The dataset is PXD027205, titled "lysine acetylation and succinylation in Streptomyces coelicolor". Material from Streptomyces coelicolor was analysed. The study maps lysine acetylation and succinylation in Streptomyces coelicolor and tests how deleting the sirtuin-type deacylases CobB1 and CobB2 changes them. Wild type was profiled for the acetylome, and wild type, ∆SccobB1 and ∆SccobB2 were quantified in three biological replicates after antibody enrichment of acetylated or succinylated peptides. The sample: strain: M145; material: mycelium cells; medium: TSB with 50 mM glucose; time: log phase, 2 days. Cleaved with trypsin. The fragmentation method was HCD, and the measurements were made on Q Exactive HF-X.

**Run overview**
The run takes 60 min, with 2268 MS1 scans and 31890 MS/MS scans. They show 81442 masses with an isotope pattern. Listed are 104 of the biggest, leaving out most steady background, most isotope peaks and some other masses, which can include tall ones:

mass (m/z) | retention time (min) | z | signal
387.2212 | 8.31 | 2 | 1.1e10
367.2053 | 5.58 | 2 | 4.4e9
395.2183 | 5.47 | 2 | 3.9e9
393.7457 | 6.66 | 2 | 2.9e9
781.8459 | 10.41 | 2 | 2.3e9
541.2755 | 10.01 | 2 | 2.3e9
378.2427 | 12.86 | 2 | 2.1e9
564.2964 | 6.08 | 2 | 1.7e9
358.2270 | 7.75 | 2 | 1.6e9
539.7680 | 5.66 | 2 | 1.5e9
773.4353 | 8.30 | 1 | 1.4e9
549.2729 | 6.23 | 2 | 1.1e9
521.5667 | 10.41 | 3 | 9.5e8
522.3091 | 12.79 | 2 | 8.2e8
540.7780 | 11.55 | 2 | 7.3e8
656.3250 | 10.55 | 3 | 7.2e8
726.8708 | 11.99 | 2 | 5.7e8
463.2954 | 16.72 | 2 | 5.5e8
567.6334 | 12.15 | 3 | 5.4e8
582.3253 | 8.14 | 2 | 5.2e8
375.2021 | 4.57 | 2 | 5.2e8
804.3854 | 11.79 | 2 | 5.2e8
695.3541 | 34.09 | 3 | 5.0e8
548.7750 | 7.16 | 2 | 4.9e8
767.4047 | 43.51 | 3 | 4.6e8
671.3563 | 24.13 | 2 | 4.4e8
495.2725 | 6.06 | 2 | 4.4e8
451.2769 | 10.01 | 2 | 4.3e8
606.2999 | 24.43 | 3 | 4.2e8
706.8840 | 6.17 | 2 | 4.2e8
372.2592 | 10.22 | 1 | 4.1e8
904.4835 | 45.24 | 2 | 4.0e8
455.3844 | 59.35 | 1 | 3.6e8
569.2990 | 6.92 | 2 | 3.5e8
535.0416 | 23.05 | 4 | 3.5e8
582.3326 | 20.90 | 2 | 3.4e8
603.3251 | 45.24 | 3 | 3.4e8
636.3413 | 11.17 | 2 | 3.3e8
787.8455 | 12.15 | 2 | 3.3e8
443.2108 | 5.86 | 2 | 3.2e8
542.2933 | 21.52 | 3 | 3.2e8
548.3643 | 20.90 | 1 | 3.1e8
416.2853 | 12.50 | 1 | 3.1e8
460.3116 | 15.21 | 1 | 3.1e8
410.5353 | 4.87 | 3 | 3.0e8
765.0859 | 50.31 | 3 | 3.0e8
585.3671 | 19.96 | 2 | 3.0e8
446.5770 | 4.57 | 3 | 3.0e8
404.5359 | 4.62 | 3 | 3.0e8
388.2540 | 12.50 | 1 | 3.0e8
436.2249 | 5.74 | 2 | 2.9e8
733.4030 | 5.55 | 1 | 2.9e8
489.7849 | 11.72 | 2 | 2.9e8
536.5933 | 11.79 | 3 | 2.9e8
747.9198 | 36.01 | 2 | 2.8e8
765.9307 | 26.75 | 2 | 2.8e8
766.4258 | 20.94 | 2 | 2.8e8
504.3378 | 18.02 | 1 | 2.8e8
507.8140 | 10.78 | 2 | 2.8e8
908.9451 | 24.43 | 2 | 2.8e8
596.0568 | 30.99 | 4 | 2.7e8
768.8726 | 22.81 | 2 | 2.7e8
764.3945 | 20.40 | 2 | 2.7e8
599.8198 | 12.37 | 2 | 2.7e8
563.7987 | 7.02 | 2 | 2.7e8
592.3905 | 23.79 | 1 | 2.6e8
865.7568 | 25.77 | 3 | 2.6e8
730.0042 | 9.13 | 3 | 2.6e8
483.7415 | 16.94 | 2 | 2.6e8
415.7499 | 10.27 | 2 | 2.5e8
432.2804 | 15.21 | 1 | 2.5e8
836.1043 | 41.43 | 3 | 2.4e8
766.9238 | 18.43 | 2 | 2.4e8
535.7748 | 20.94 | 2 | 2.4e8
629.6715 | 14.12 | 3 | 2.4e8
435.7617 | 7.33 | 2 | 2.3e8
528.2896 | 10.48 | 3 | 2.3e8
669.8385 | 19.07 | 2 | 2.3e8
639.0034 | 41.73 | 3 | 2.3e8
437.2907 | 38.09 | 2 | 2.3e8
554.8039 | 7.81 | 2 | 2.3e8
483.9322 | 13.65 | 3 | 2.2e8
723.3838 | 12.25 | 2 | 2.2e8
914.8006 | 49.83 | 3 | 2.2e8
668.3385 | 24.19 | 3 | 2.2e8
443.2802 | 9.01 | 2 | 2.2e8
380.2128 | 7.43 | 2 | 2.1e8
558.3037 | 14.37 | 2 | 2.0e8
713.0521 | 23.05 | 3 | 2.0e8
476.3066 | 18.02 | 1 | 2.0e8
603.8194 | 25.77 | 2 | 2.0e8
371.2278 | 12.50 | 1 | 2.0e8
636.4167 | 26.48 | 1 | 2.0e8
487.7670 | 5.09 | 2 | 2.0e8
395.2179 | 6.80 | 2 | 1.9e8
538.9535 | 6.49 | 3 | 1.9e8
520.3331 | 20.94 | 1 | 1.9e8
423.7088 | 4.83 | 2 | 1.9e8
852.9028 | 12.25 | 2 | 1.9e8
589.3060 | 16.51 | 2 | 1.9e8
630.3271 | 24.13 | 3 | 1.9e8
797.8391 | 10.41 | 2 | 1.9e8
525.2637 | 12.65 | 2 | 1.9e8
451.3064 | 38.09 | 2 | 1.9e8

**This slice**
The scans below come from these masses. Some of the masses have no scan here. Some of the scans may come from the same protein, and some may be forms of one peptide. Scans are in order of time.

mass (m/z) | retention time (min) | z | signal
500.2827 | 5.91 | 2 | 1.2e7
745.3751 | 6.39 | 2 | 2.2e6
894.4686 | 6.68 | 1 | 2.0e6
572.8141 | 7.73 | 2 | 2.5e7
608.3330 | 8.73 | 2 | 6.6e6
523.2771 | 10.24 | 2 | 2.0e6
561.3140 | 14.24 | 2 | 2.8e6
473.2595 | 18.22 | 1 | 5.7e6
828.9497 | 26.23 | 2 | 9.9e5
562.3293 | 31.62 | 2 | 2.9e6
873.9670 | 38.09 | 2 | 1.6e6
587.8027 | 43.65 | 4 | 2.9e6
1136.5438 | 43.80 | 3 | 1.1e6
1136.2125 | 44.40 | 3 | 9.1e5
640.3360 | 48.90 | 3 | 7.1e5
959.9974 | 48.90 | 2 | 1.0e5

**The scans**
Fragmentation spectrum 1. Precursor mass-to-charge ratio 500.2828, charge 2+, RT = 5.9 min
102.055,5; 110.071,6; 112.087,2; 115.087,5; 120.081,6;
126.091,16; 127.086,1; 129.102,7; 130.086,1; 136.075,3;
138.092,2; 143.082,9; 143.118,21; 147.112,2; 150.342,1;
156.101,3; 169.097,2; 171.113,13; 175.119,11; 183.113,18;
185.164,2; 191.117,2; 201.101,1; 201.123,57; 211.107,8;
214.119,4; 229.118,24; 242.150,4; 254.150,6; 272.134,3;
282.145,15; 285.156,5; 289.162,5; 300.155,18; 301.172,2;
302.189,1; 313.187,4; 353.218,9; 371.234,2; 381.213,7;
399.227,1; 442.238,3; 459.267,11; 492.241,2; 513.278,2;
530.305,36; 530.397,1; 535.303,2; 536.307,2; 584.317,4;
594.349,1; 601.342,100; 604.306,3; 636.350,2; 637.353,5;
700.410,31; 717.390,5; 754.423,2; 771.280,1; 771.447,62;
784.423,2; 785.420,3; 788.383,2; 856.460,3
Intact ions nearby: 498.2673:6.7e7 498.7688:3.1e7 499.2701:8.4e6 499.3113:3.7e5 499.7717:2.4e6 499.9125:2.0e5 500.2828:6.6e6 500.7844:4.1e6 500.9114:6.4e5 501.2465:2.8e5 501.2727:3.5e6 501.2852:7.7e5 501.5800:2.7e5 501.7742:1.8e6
Marked peaks: 102.055 a1, 112.087 imm. R-NH3, 115.087 internal AA-CO, 126.091 imm. K(ac)-NH3, 143.082 internal AA, 143.118 imm. K(ac), 171.113 internal VA, 175.119 y1, 201.123 a2, 211.107 b2-H2O, 229.118 b2, 242.150 internal AK[+42.0106], 272.134 y2-NH3, 282.145 b3-H2O, 285.156 internal K[+42.0106]N, 289.162 y2, 300.155 b3, 301.172 y5++, 313.187 internal AAK[+42.0106], 381.213 b4-H2O, 399.227 b4, 442.238 y3-NH3, 459.267 y3, 513.278 y4-NH3, 530.305 y4, 584.317 y5-NH3, 601.342 y5, 700.410 y6, 754.423 y7-NH3, 771.447 y7
Best hit: EVAVAAK[+42.0106]NR, 99%

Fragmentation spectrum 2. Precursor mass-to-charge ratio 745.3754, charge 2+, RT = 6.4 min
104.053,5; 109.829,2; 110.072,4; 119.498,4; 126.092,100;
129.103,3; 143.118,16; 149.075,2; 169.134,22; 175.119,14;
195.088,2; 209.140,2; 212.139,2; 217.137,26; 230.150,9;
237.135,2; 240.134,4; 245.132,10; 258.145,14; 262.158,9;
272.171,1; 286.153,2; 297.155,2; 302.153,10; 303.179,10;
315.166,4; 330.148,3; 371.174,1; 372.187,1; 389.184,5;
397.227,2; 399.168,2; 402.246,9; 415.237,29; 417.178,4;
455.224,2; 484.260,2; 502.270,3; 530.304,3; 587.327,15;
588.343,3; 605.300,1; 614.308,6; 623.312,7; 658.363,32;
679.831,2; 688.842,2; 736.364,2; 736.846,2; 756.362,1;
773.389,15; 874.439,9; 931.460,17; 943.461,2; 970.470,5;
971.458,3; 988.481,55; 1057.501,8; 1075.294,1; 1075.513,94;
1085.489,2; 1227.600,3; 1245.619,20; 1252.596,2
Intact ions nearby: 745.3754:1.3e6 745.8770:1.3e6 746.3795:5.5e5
Marked peaks: 104.053 imm. M, 126.092 imm. K(ac)-NH3, 143.118 imm. K(ac), 175.119 y1, 217.137 a2, 230.150 internal K[+42.0106]S-CO, 240.134 internal K[+42.0106]S-H2O, 245.132 b2, 258.145 internal K[+42.0106]S, 286.153 y2-NH3, 297.155 internal K[+42.0106]SG-H2O, 302.153 internal MK[+42.0106], 303.179 y2, 315.166 internal K[+42.0106]SG, 371.174 internal MK[+42.0106]S-H2O, 372.187 internal K[+42.0106]SGG, 389.184 internal MK[+42.0106]S, 397.227 b3-H2O, 402.246 y3, 415.237 b3, 484.260 b4-H2O, 502.270 b4, 530.304 y4, 587.327 y5, 614.308 y12-H2O++, 623.312 y12++, 658.363 y6, 679.831 y13-H2O++, 736.364 parent-H2O++, 756.362 y7-NH3, 773.389 y7, 874.439 y8, 931.460 y9, 970.470 y10-H2O, 971.458 y10-NH3, 988.481 y10, 1057.501 y11-H2O, 1075.513 y11, 1227.600 y12-H2O, 1245.619 y12
Best hit: LMK[+42.0106]SGGTDAGQVQR, 99%

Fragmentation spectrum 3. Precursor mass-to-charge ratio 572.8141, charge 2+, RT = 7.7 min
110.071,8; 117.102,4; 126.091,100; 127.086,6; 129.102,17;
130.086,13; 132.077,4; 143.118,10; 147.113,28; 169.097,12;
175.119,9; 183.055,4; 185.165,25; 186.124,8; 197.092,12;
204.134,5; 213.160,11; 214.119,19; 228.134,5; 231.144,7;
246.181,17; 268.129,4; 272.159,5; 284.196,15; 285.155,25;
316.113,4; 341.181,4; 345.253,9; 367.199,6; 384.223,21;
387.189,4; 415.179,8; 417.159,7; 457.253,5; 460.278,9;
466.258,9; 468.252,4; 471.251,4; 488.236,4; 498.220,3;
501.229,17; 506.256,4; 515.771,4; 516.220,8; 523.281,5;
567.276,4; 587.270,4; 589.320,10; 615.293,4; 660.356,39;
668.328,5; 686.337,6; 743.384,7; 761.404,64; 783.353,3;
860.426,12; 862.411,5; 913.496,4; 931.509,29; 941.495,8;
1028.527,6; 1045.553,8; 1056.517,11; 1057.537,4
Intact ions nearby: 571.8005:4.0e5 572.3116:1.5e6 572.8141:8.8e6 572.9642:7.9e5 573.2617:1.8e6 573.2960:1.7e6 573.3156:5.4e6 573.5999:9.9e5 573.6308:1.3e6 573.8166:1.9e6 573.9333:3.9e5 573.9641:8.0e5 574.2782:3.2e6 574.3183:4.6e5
Marked peaks: 126.091 imm. K(ac)-NH3, 129.102 y1-H2O, 130.086 y1-NH3, 143.118 imm. K(ac), 147.113 y1, 186.124 a2, 197.092 b2-NH3, 214.119 b2, 246.181 y2, 272.159 internal K[+42.0106]T, 285.155 internal NK[+42.0106], 316.113 internal AED, 345.253 y3, 367.199 b3-NH3, 384.223 b3, 415.179 internal AEDV, 417.159 internal TAED, 457.253 y8-H2O++, 460.278 y4, 466.258 y8++, 523.281 y9++, 589.320 y5, 660.356 y6, 668.328 b6-NH3, 761.404 y7, 783.353 b7-NH3, 913.496 y8-H2O, 931.509 y8, 1028.527 y9-NH3, 1045.553 y9
Best hit: VNK[+42.0106]TAEDVVK, 99%

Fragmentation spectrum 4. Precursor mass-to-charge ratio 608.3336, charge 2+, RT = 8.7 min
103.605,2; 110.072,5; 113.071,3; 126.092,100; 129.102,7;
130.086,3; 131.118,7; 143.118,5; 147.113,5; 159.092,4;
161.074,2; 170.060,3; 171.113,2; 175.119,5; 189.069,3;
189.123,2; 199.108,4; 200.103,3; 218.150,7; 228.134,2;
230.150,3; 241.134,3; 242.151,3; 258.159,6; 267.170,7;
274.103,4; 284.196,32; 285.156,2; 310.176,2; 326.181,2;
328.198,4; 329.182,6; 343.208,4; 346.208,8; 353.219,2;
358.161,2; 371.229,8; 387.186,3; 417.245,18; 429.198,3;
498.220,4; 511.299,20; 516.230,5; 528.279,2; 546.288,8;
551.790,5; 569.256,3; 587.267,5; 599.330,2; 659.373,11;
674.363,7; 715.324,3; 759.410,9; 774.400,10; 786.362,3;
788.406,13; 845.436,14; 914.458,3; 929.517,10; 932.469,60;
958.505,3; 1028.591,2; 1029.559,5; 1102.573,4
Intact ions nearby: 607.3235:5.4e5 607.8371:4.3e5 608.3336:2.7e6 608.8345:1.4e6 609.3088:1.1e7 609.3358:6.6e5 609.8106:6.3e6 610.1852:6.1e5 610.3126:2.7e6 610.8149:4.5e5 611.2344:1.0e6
Marked peaks: 126.092 imm. K(ac)-NH3, 129.102 y1-H2O, 130.086 y1-NH3, 143.118 imm. K(ac), 147.113 y1, 200.103 internal AQ, 218.150 y2, 267.170 b2-NH3, 274.103 internal SAD, 284.196 b2, 328.198 y3-H2O, 329.182 y3-NH3, 346.208 y3, 353.219 b3-H2O, 358.161 internal DLE, 371.229 b3, 387.186 internal SADL, 417.245 y4, 429.198 internal ADLE, 528.279 y5-H2O, 546.288 y5, 551.790 y10++, 599.330 parent-H2O++, 659.373 y6, 774.400 y7, 845.436 y8, 914.458 y9-H2O, 932.469 y9, 1102.573 y10
Best hit: LK[+42.0106]SADLEAQAK, 99%

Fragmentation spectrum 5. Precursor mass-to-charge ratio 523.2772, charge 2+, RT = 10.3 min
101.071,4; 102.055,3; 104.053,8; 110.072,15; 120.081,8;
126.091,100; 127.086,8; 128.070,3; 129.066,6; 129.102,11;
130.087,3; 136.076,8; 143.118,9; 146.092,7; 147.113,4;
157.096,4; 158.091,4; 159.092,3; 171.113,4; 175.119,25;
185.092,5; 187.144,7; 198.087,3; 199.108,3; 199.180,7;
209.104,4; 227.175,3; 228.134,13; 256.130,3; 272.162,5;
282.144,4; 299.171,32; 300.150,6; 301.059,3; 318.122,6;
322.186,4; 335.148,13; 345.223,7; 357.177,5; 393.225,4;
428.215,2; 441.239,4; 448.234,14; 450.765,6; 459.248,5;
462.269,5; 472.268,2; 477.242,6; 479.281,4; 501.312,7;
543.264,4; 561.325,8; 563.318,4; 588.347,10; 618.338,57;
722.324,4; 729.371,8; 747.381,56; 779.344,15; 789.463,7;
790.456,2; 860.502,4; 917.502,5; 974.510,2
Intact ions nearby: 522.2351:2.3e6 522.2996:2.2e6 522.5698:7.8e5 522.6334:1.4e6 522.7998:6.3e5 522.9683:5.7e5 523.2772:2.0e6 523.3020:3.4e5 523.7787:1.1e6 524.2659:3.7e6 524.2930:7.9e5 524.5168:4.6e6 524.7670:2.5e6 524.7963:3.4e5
Marked peaks: 101.071 a2, 102.055 imm. E, 126.091 imm. K(ac)-NH3, 129.066 b2, 143.118 imm. K(ac), 158.091 y1-NH3, 171.113 internal GL, 175.119 y1, 199.180 internal LI-CO, 227.175 internal LI, 228.134 internal GK[+42.0106], 282.144 b3-NH3, 299.171 b3, 318.122 y2-NH3, 335.148 y2, 357.177 internal GK[+42.0106]E, 428.215 b4, 448.234 y3, 459.248 y7++, 618.338 y5, 729.371 y6-H2O, 747.381 y6, 974.510 y8
Best hit: AGK[+42.0106]EGLIC[+57.0215]R, 99%

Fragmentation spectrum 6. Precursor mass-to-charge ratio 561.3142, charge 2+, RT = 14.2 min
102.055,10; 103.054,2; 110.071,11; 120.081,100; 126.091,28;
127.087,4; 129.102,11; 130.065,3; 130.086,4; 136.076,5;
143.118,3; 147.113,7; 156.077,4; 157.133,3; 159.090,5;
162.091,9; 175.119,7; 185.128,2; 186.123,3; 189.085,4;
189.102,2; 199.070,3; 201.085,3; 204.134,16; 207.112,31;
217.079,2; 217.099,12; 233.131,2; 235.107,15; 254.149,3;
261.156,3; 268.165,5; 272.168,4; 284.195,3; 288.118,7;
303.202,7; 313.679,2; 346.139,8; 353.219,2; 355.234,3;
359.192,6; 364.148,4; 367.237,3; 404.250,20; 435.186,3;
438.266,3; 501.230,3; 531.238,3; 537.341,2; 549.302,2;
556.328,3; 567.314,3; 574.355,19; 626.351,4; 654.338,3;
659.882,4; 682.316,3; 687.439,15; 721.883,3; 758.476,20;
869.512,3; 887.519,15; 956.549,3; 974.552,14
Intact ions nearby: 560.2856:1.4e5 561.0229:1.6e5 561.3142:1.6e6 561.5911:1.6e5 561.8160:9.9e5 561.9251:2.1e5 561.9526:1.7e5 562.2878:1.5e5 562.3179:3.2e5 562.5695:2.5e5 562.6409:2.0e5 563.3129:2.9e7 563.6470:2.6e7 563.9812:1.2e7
Marked peaks: 102.055 imm. E, 120.081 imm. F, 126.091 imm. K(ac)-NH3, 129.102 y1-H2O, 130.086 y1-NH3, 143.118 imm. K(ac), 147.113 y1, 157.133 internal AL-CO, 185.128 internal AL, 186.123 y2-H2O, 201.085 internal EA, 204.134 y2, 207.112 a2, 217.099 b2-H2O, 235.107 b2, 284.195 internal LK[+42.0106], 288.118 internal SEA, 303.202 y3, 346.139 b3-H2O, 355.234 internal ALK[+42.0106], 364.148 b3, 404.250 y4, 435.186 b4, 574.355 y5, 687.439 y6, 758.476 y7, 869.512 y8-H2O, 887.519 y8, 974.552 y9
Best hit: FSEALK[+42.0106]TVGK, 99%

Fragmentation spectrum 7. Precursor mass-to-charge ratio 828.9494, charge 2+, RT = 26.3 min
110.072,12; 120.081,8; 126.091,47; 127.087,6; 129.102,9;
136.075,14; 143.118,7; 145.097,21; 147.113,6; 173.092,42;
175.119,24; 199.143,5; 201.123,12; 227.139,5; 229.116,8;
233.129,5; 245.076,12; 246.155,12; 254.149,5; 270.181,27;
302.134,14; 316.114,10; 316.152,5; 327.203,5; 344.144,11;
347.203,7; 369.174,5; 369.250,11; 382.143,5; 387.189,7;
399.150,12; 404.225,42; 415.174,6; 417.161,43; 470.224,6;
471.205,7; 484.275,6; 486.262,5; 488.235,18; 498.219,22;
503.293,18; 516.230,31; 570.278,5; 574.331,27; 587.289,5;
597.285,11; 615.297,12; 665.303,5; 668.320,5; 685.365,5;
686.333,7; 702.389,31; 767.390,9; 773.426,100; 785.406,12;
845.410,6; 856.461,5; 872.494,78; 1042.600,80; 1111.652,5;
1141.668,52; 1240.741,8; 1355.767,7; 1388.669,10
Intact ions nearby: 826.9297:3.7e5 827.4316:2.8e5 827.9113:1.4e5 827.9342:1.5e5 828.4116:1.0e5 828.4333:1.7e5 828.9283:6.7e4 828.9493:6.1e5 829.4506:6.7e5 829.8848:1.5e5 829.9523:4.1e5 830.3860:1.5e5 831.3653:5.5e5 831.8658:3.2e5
Marked peaks: 126.091 imm. K(ac)-NH3, 143.118 imm. K(ac), 145.097 a2, 173.092 b2, 175.119 y1, 199.143 internal VV, 245.076 internal ED, 246.155 y2, 270.181 internal VK[+42.0106], 302.134 b3, 316.114 internal AED, 344.144 internal EDV, 347.203 y3, 369.250 internal VVK[+42.0106], 399.150 b4-H2O, 404.225 y4, 417.161 b4, 484.275 internal DVVK[+42.0106], 486.262 y5-NH3, 488.235 a5, 498.219 b5-H2O, 503.293 y5, 516.230 b5, 574.331 y6, 597.285 b6-H2O, 615.297 b6, 685.365 y7-NH3, 702.389 y7, 767.390 b7-H2O, 773.426 y8, 785.406 b7, 872.494 y9, 1042.600 y10, 1141.668 y11, 1240.741 y12, 1355.767 y13
Best hit: TAEDVVK[+42.0106]VAQAVGTAR, 99%

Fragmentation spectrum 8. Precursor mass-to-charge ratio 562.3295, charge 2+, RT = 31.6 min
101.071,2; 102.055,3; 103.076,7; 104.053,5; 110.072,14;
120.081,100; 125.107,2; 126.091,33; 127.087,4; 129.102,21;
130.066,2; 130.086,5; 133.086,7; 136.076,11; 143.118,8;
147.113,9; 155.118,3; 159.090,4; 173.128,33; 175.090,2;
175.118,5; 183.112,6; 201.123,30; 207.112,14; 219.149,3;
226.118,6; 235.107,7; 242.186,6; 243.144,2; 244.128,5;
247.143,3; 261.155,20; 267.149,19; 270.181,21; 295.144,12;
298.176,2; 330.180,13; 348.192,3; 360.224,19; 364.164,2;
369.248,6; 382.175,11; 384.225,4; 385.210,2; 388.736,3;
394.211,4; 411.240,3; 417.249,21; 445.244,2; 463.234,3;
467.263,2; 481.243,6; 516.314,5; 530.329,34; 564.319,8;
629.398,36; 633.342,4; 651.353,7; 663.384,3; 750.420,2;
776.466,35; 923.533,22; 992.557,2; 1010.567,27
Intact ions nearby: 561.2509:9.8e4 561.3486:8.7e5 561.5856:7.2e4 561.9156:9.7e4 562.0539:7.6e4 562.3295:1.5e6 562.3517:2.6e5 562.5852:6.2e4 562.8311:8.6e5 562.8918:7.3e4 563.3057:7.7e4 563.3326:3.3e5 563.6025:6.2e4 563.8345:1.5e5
Marked peaks: 120.081 imm. F, 126.091 imm. K(ac)-NH3, 129.102 y1-H2O, 130.086 y1-NH3, 143.118 imm. K(ac), 147.113 y1, 173.128 a2, 183.112 b2-H2O, 201.123 b2, 207.112 internal SF-CO, 219.149 internal FV-CO, 235.107 internal SF, 242.186 internal VK[+42.0106]-CO, 243.144 y2-H2O, 244.128 y2-NH3, 247.143 internal FV, 261.155 y2, 267.149 internal FF-CO, 270.181 internal VK[+42.0106], 295.144 internal FF, 330.180 b3-H2O, 348.192 b3, 360.224 y3, 364.164 internal SFF-H2O, 369.248 internal VK[+42.0106]V, 382.175 internal SFF, 384.225 internal K[+42.0106]VN, 388.736 y6++, 394.211 internal FFV, 417.249 internal FVK[+42.0106], 481.243 internal SFFV, 516.314 internal FVK[+42.0106]V, 530.329 y4, 564.319 internal FFVK[+42.0106], 629.398 y5, 776.466 y6, 923.533 y7, 992.557 y8-H2O, 1010.567 y8
Best hit: ISFFVK[+42.0106]VNK, 99%

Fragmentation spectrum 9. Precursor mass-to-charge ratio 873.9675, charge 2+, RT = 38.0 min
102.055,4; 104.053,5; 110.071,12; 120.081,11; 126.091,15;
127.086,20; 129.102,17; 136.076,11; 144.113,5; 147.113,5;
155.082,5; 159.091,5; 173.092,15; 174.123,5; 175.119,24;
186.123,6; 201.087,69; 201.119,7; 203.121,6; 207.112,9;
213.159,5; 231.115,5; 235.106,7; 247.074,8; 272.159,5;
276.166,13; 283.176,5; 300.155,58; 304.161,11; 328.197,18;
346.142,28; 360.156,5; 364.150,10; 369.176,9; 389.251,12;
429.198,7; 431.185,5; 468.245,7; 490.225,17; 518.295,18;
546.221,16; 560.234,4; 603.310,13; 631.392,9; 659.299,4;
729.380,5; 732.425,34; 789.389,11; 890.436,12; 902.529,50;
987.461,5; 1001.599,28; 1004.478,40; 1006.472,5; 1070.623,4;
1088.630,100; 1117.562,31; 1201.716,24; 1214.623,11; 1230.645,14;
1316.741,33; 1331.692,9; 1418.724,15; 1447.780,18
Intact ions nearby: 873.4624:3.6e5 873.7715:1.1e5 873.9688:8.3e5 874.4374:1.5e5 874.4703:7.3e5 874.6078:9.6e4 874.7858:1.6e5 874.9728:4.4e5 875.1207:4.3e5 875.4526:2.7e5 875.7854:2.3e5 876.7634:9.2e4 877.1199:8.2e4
Marked peaks: 102.055 imm. E, 104.053 imm. M, 126.091 imm. K(ac)-NH3, 173.092 a2, 175.119 y1, 201.087 b2, 203.121 internal VM-CO, 231.115 internal VM, 247.074 internal MD, 272.159 a3, 276.166 y2, 300.155 b3, 346.142 internal VMD, 360.156 internal EVM, 389.251 y3, 518.295 y4, 546.221 b5, 732.425 y6, 902.529 y7, 1001.599 y8, 1070.623 y9-H2O, 1088.630 y9, 1201.716 y10, 1316.741 y11, 1447.780 y12
Best hit: AEVMDISVK[+42.0106]TIEITR, 99%

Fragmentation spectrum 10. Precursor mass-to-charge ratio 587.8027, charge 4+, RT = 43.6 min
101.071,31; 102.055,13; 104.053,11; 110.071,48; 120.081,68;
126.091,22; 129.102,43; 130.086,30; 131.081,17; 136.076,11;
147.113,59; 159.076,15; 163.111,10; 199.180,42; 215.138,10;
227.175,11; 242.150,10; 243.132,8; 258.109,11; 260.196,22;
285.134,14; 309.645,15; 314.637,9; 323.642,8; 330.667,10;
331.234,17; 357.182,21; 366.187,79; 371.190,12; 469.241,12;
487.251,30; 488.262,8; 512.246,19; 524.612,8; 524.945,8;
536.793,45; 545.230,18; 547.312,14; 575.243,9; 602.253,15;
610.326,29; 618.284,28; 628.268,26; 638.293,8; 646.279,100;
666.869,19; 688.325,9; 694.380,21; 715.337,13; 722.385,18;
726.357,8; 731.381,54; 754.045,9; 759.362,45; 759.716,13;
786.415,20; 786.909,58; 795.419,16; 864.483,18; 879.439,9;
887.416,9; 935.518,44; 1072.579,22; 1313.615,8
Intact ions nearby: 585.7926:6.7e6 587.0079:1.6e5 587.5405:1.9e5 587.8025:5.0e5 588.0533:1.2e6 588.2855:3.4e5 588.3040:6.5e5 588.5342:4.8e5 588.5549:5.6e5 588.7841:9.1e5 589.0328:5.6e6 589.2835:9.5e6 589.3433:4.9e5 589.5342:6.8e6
Marked peaks: 101.071 imm. Q, 102.055 imm. E, 110.071 imm. H, 120.081 imm. F, 126.091 imm. K(ac)-NH3, 129.102 y1-H2O, 130.086 y1-NH3, 131.081 a2, 147.113 y1, 159.076 b2, 215.138 internal TL, 242.150 internal LQ, 243.132 internal EL, 258.109 internal QE, 260.196 y2, 285.134 internal FH, 314.637 b6-H2O++, 323.642 b6++, 331.234 y3, 371.190 internal LQE, 536.793 y9++, 545.230 b5, 547.312 y5, 610.326 y10++, 618.284 a6, 628.268 b6-H2O, 646.279 b6, 666.869 y11++, 694.380 y6, 722.385 y12-H2O++, 759.362 b7, 759.716 y19+++, 786.415 y13-H2O++, 786.909 y13-NH3++, 795.419 y13++, 864.483 y7, 887.416 b8, 935.518 y8, 1072.579 y9
Best hit: ASDRDTLQELFHAK[+42.0106]FSEALK, 99%

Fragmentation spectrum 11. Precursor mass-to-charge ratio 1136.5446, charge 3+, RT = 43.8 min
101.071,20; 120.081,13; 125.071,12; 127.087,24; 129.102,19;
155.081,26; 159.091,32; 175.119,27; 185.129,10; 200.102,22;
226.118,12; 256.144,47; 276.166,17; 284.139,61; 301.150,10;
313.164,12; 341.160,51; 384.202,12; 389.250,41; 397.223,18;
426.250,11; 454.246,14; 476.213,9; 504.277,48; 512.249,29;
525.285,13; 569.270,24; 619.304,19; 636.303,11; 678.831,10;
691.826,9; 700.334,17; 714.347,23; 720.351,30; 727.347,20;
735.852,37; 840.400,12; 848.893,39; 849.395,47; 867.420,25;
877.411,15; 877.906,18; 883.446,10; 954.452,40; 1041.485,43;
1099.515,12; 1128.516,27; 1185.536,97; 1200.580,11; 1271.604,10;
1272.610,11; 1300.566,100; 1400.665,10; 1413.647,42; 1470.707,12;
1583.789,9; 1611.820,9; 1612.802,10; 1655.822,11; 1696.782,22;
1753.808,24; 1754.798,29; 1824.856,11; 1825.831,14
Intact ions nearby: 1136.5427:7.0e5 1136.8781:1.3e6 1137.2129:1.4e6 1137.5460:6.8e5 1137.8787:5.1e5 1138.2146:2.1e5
Marked peaks: 101.071 imm. Q, 120.081 imm. F, 127.087 internal GP-CO, 129.102 a2, 155.081 internal GP, 159.091 imm. W, 175.119 y1, 185.129 internal AL, 200.102 internal AQ, 226.118 internal AGP, 256.144 internal PW-CO, 276.166 y2, 284.139 internal PW, 301.150 y5-H2O++, 341.160 internal GPW, 389.250 y3, 397.223 internal PWL, 454.246 internal GPWL, 476.213 b5, 504.277 y4, 512.249 internal PWLD, 569.270 internal PWLDG, 619.304 y5, 636.303 b12++, 691.826 b13-NH3++, 700.334 b13++, 720.351 y6, 735.852 b14++, 848.893 y15++, 849.395 y15++ 13C, 867.420 y7, 877.411 y16++, 877.906 y16++ 13C, 883.446 b8, 954.452 y8, 1041.485 y9, 1099.515 b10, 1128.516 y10, 1185.536 y11, 1271.604 b12, 1272.610 b12 13C, 1300.566 y12, 1413.647 y13, 1470.707 b14, 1583.789 b15, 1696.782 y15, 1753.808 y16, 1754.798 y16 13C
Best hit: GVDGFVK[+43.0058]HSETAQALAGPWLDGSSSFTDDLTR, 90%

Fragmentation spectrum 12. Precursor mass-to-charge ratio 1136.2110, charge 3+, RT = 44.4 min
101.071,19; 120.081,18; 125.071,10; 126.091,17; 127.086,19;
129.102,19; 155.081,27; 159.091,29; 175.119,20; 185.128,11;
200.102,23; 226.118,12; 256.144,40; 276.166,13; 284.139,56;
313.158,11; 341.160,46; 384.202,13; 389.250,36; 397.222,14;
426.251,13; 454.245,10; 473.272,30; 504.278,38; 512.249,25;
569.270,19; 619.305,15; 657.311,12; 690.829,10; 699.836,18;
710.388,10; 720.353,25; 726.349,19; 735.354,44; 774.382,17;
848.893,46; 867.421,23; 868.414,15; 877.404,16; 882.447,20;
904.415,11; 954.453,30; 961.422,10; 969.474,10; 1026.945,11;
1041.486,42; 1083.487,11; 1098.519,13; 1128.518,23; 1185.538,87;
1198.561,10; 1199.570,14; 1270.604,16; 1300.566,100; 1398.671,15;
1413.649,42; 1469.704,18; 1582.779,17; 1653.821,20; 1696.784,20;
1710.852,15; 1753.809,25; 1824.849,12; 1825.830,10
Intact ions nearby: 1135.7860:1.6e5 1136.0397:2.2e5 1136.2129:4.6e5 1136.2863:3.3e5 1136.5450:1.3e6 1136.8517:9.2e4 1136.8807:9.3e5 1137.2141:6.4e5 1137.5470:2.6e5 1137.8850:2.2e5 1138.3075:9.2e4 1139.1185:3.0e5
Compared with scan 11, this peptide measures about 1.00 Da lighter. Recurring here: that scan's y10, y11, y12, y13, y15, y15++, y16 and y16++. Moved by the same mass, divided by the ion's charge: scan 11's b8 to 882.447, b10 to 1098.519, b12 to 1270.604, b13++ to 699.836, b14 to 1469.704.
Marked peaks: 101.071 imm. Q, 120.081 imm. F, 126.091 imm. K(ac)-NH3, 127.086 internal GP-CO, 129.102 a2, 155.081 internal GP, 159.091 imm. W, 175.119 y1, 185.128 internal AL, 200.102 internal AQ, 226.118 internal AGP, 256.144 internal PW-CO, 276.166 y2, 284.139 internal PW, 341.160 internal GPW, 389.250 y3, 397.222 internal PWL, 454.245 internal GPWL, 504.278 y4, 512.249 internal PWLD, 569.270 internal PWLDG, 619.305 y5, 690.829 b13-H2O++, 699.836 b13++, 720.353 y6, 726.349 b14-H2O++, 735.354 b14++, 848.893 y15++, 867.421 y7, 877.404 y16++, 882.447 b8, 904.415 y17-NH3++, 954.453 y8, 969.474 b9, 1041.486 y9, 1098.519 b10, 1128.518 y10, 1185.538 y11, 1199.570 b11, 1270.604 b12, 1300.566 y12, 1398.671 b13, 1413.649 y13, 1469.704 b14, 1582.779 b15, 1653.821 b16, 1696.784 y15, 1710.852 b17, 1753.809 y16, 1824.849 y17
Best hit: GVDGFVK[+42.0106]HSETAQALAGPWLDGSSSFTDDLTR, 99%

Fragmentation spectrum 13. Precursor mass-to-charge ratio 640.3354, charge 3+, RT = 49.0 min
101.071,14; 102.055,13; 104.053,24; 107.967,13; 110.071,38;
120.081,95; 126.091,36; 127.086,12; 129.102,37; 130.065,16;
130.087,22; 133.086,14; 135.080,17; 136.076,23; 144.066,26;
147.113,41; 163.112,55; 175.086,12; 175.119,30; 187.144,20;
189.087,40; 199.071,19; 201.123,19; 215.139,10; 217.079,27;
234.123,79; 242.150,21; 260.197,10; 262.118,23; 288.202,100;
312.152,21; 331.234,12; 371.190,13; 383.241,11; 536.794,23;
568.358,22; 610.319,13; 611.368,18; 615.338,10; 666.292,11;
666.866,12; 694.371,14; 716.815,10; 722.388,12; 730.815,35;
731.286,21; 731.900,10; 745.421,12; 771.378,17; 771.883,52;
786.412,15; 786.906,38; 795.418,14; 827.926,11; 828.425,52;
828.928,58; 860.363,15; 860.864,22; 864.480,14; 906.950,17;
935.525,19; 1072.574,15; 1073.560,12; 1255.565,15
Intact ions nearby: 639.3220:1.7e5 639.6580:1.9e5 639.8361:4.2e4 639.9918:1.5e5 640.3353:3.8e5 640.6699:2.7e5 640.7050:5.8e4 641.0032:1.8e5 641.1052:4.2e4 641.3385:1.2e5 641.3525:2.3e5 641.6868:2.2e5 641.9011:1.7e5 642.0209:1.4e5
Against scan 10, this peptide measures about 429.20 Da lighter. The peaks in common include scan 10's y6, y7, y8, y9, y9++, y10++, y11++ and y13++. Shifted by that mass: scan 10's b6 to 217.079 (b2 here).
Marked peaks: 101.071 imm. Q, 102.055 imm. E, 110.071 imm. H, 120.081 imm. F, 126.091 imm. K(ac)-NH3, 129.102 y1-H2O, 130.087 y1-NH3, 147.113 y1, 189.087 a2, 199.071 b2-H2O, 217.079 b2, 260.197 y2, 312.152 b3-H2O, 331.234 y3, 371.190 internal LQE, 536.794 y9++, 610.319 y10++, 666.866 y11++, 694.371 y6, 722.388 y12-H2O++, 786.412 y13-H2O++, 786.906 y13-NH3++, 795.418 y13++, 864.480 y7, 935.525 y8, 1072.574 y9
Best hit: DTLQELFHAK[+42.0106]FSEALK, 99%

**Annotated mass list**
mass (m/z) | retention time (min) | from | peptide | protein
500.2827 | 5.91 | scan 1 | EVAVAAK[+42.0106]NR | Secreted protein (Q9X878)
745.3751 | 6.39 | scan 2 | LMK[+42.0106]SGGTDAGQVQR | Secreted protein (Q9X878)
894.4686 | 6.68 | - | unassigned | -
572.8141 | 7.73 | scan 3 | VNK[+42.0106]TAEDVVK | Secreted protein (Q9X878)
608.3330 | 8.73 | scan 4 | LK[+42.0106]SADLEAQAK | Secreted protein (Q9X878)
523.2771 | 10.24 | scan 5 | AGK[+42.0106]EGLIC[+57.0215]R | Secreted protein (Q9X878)
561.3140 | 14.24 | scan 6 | FSEALK[+42.0106]TVGK | Secreted protein (Q9X878)
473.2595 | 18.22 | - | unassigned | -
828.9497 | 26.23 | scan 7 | TAEDVVK[+42.0106]VAQAVGTAR | Secreted protein (Q9X878)
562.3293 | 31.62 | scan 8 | ISFFVK[+42.0106]VNK | Secreted protein (Q9X878)
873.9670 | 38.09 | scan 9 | AEVMDISVK[+42.0106]TIEITR | Secreted protein (Q9X878)
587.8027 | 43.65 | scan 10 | ASDRDTLQELFHAK[+42.0106]FSEALK | Secreted protein (Q9X878)
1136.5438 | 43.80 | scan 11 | GVDGFVK[+43.0058]HSETAQALAGPWLDGSSSFTDDLTR | Secreted protein (Q9X878)
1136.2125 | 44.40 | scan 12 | GVDGFVK[+42.0106]HSETAQALAGPWLDGSSSFTDDLTR | Secreted protein (Q9X878)
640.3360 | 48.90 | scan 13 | DTLQELFHAK[+42.0106]FSEALK | Secreted protein (Q9X878)
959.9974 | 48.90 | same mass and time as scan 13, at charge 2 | DTLQELFHAK[+42.0106]FSEALK | Secreted protein (Q9X878)

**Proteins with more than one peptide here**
- Scans 1, 2, 3, 4, 5, 6, 7, 8, 9, 10, 11, 12 and 13: 12 peptides of Secreted protein (SCO3286, Q9X878). These scans cover residues 59-82, 91-139, 294-302, 424-434, 587-618 and 640-653 of its 677 residues.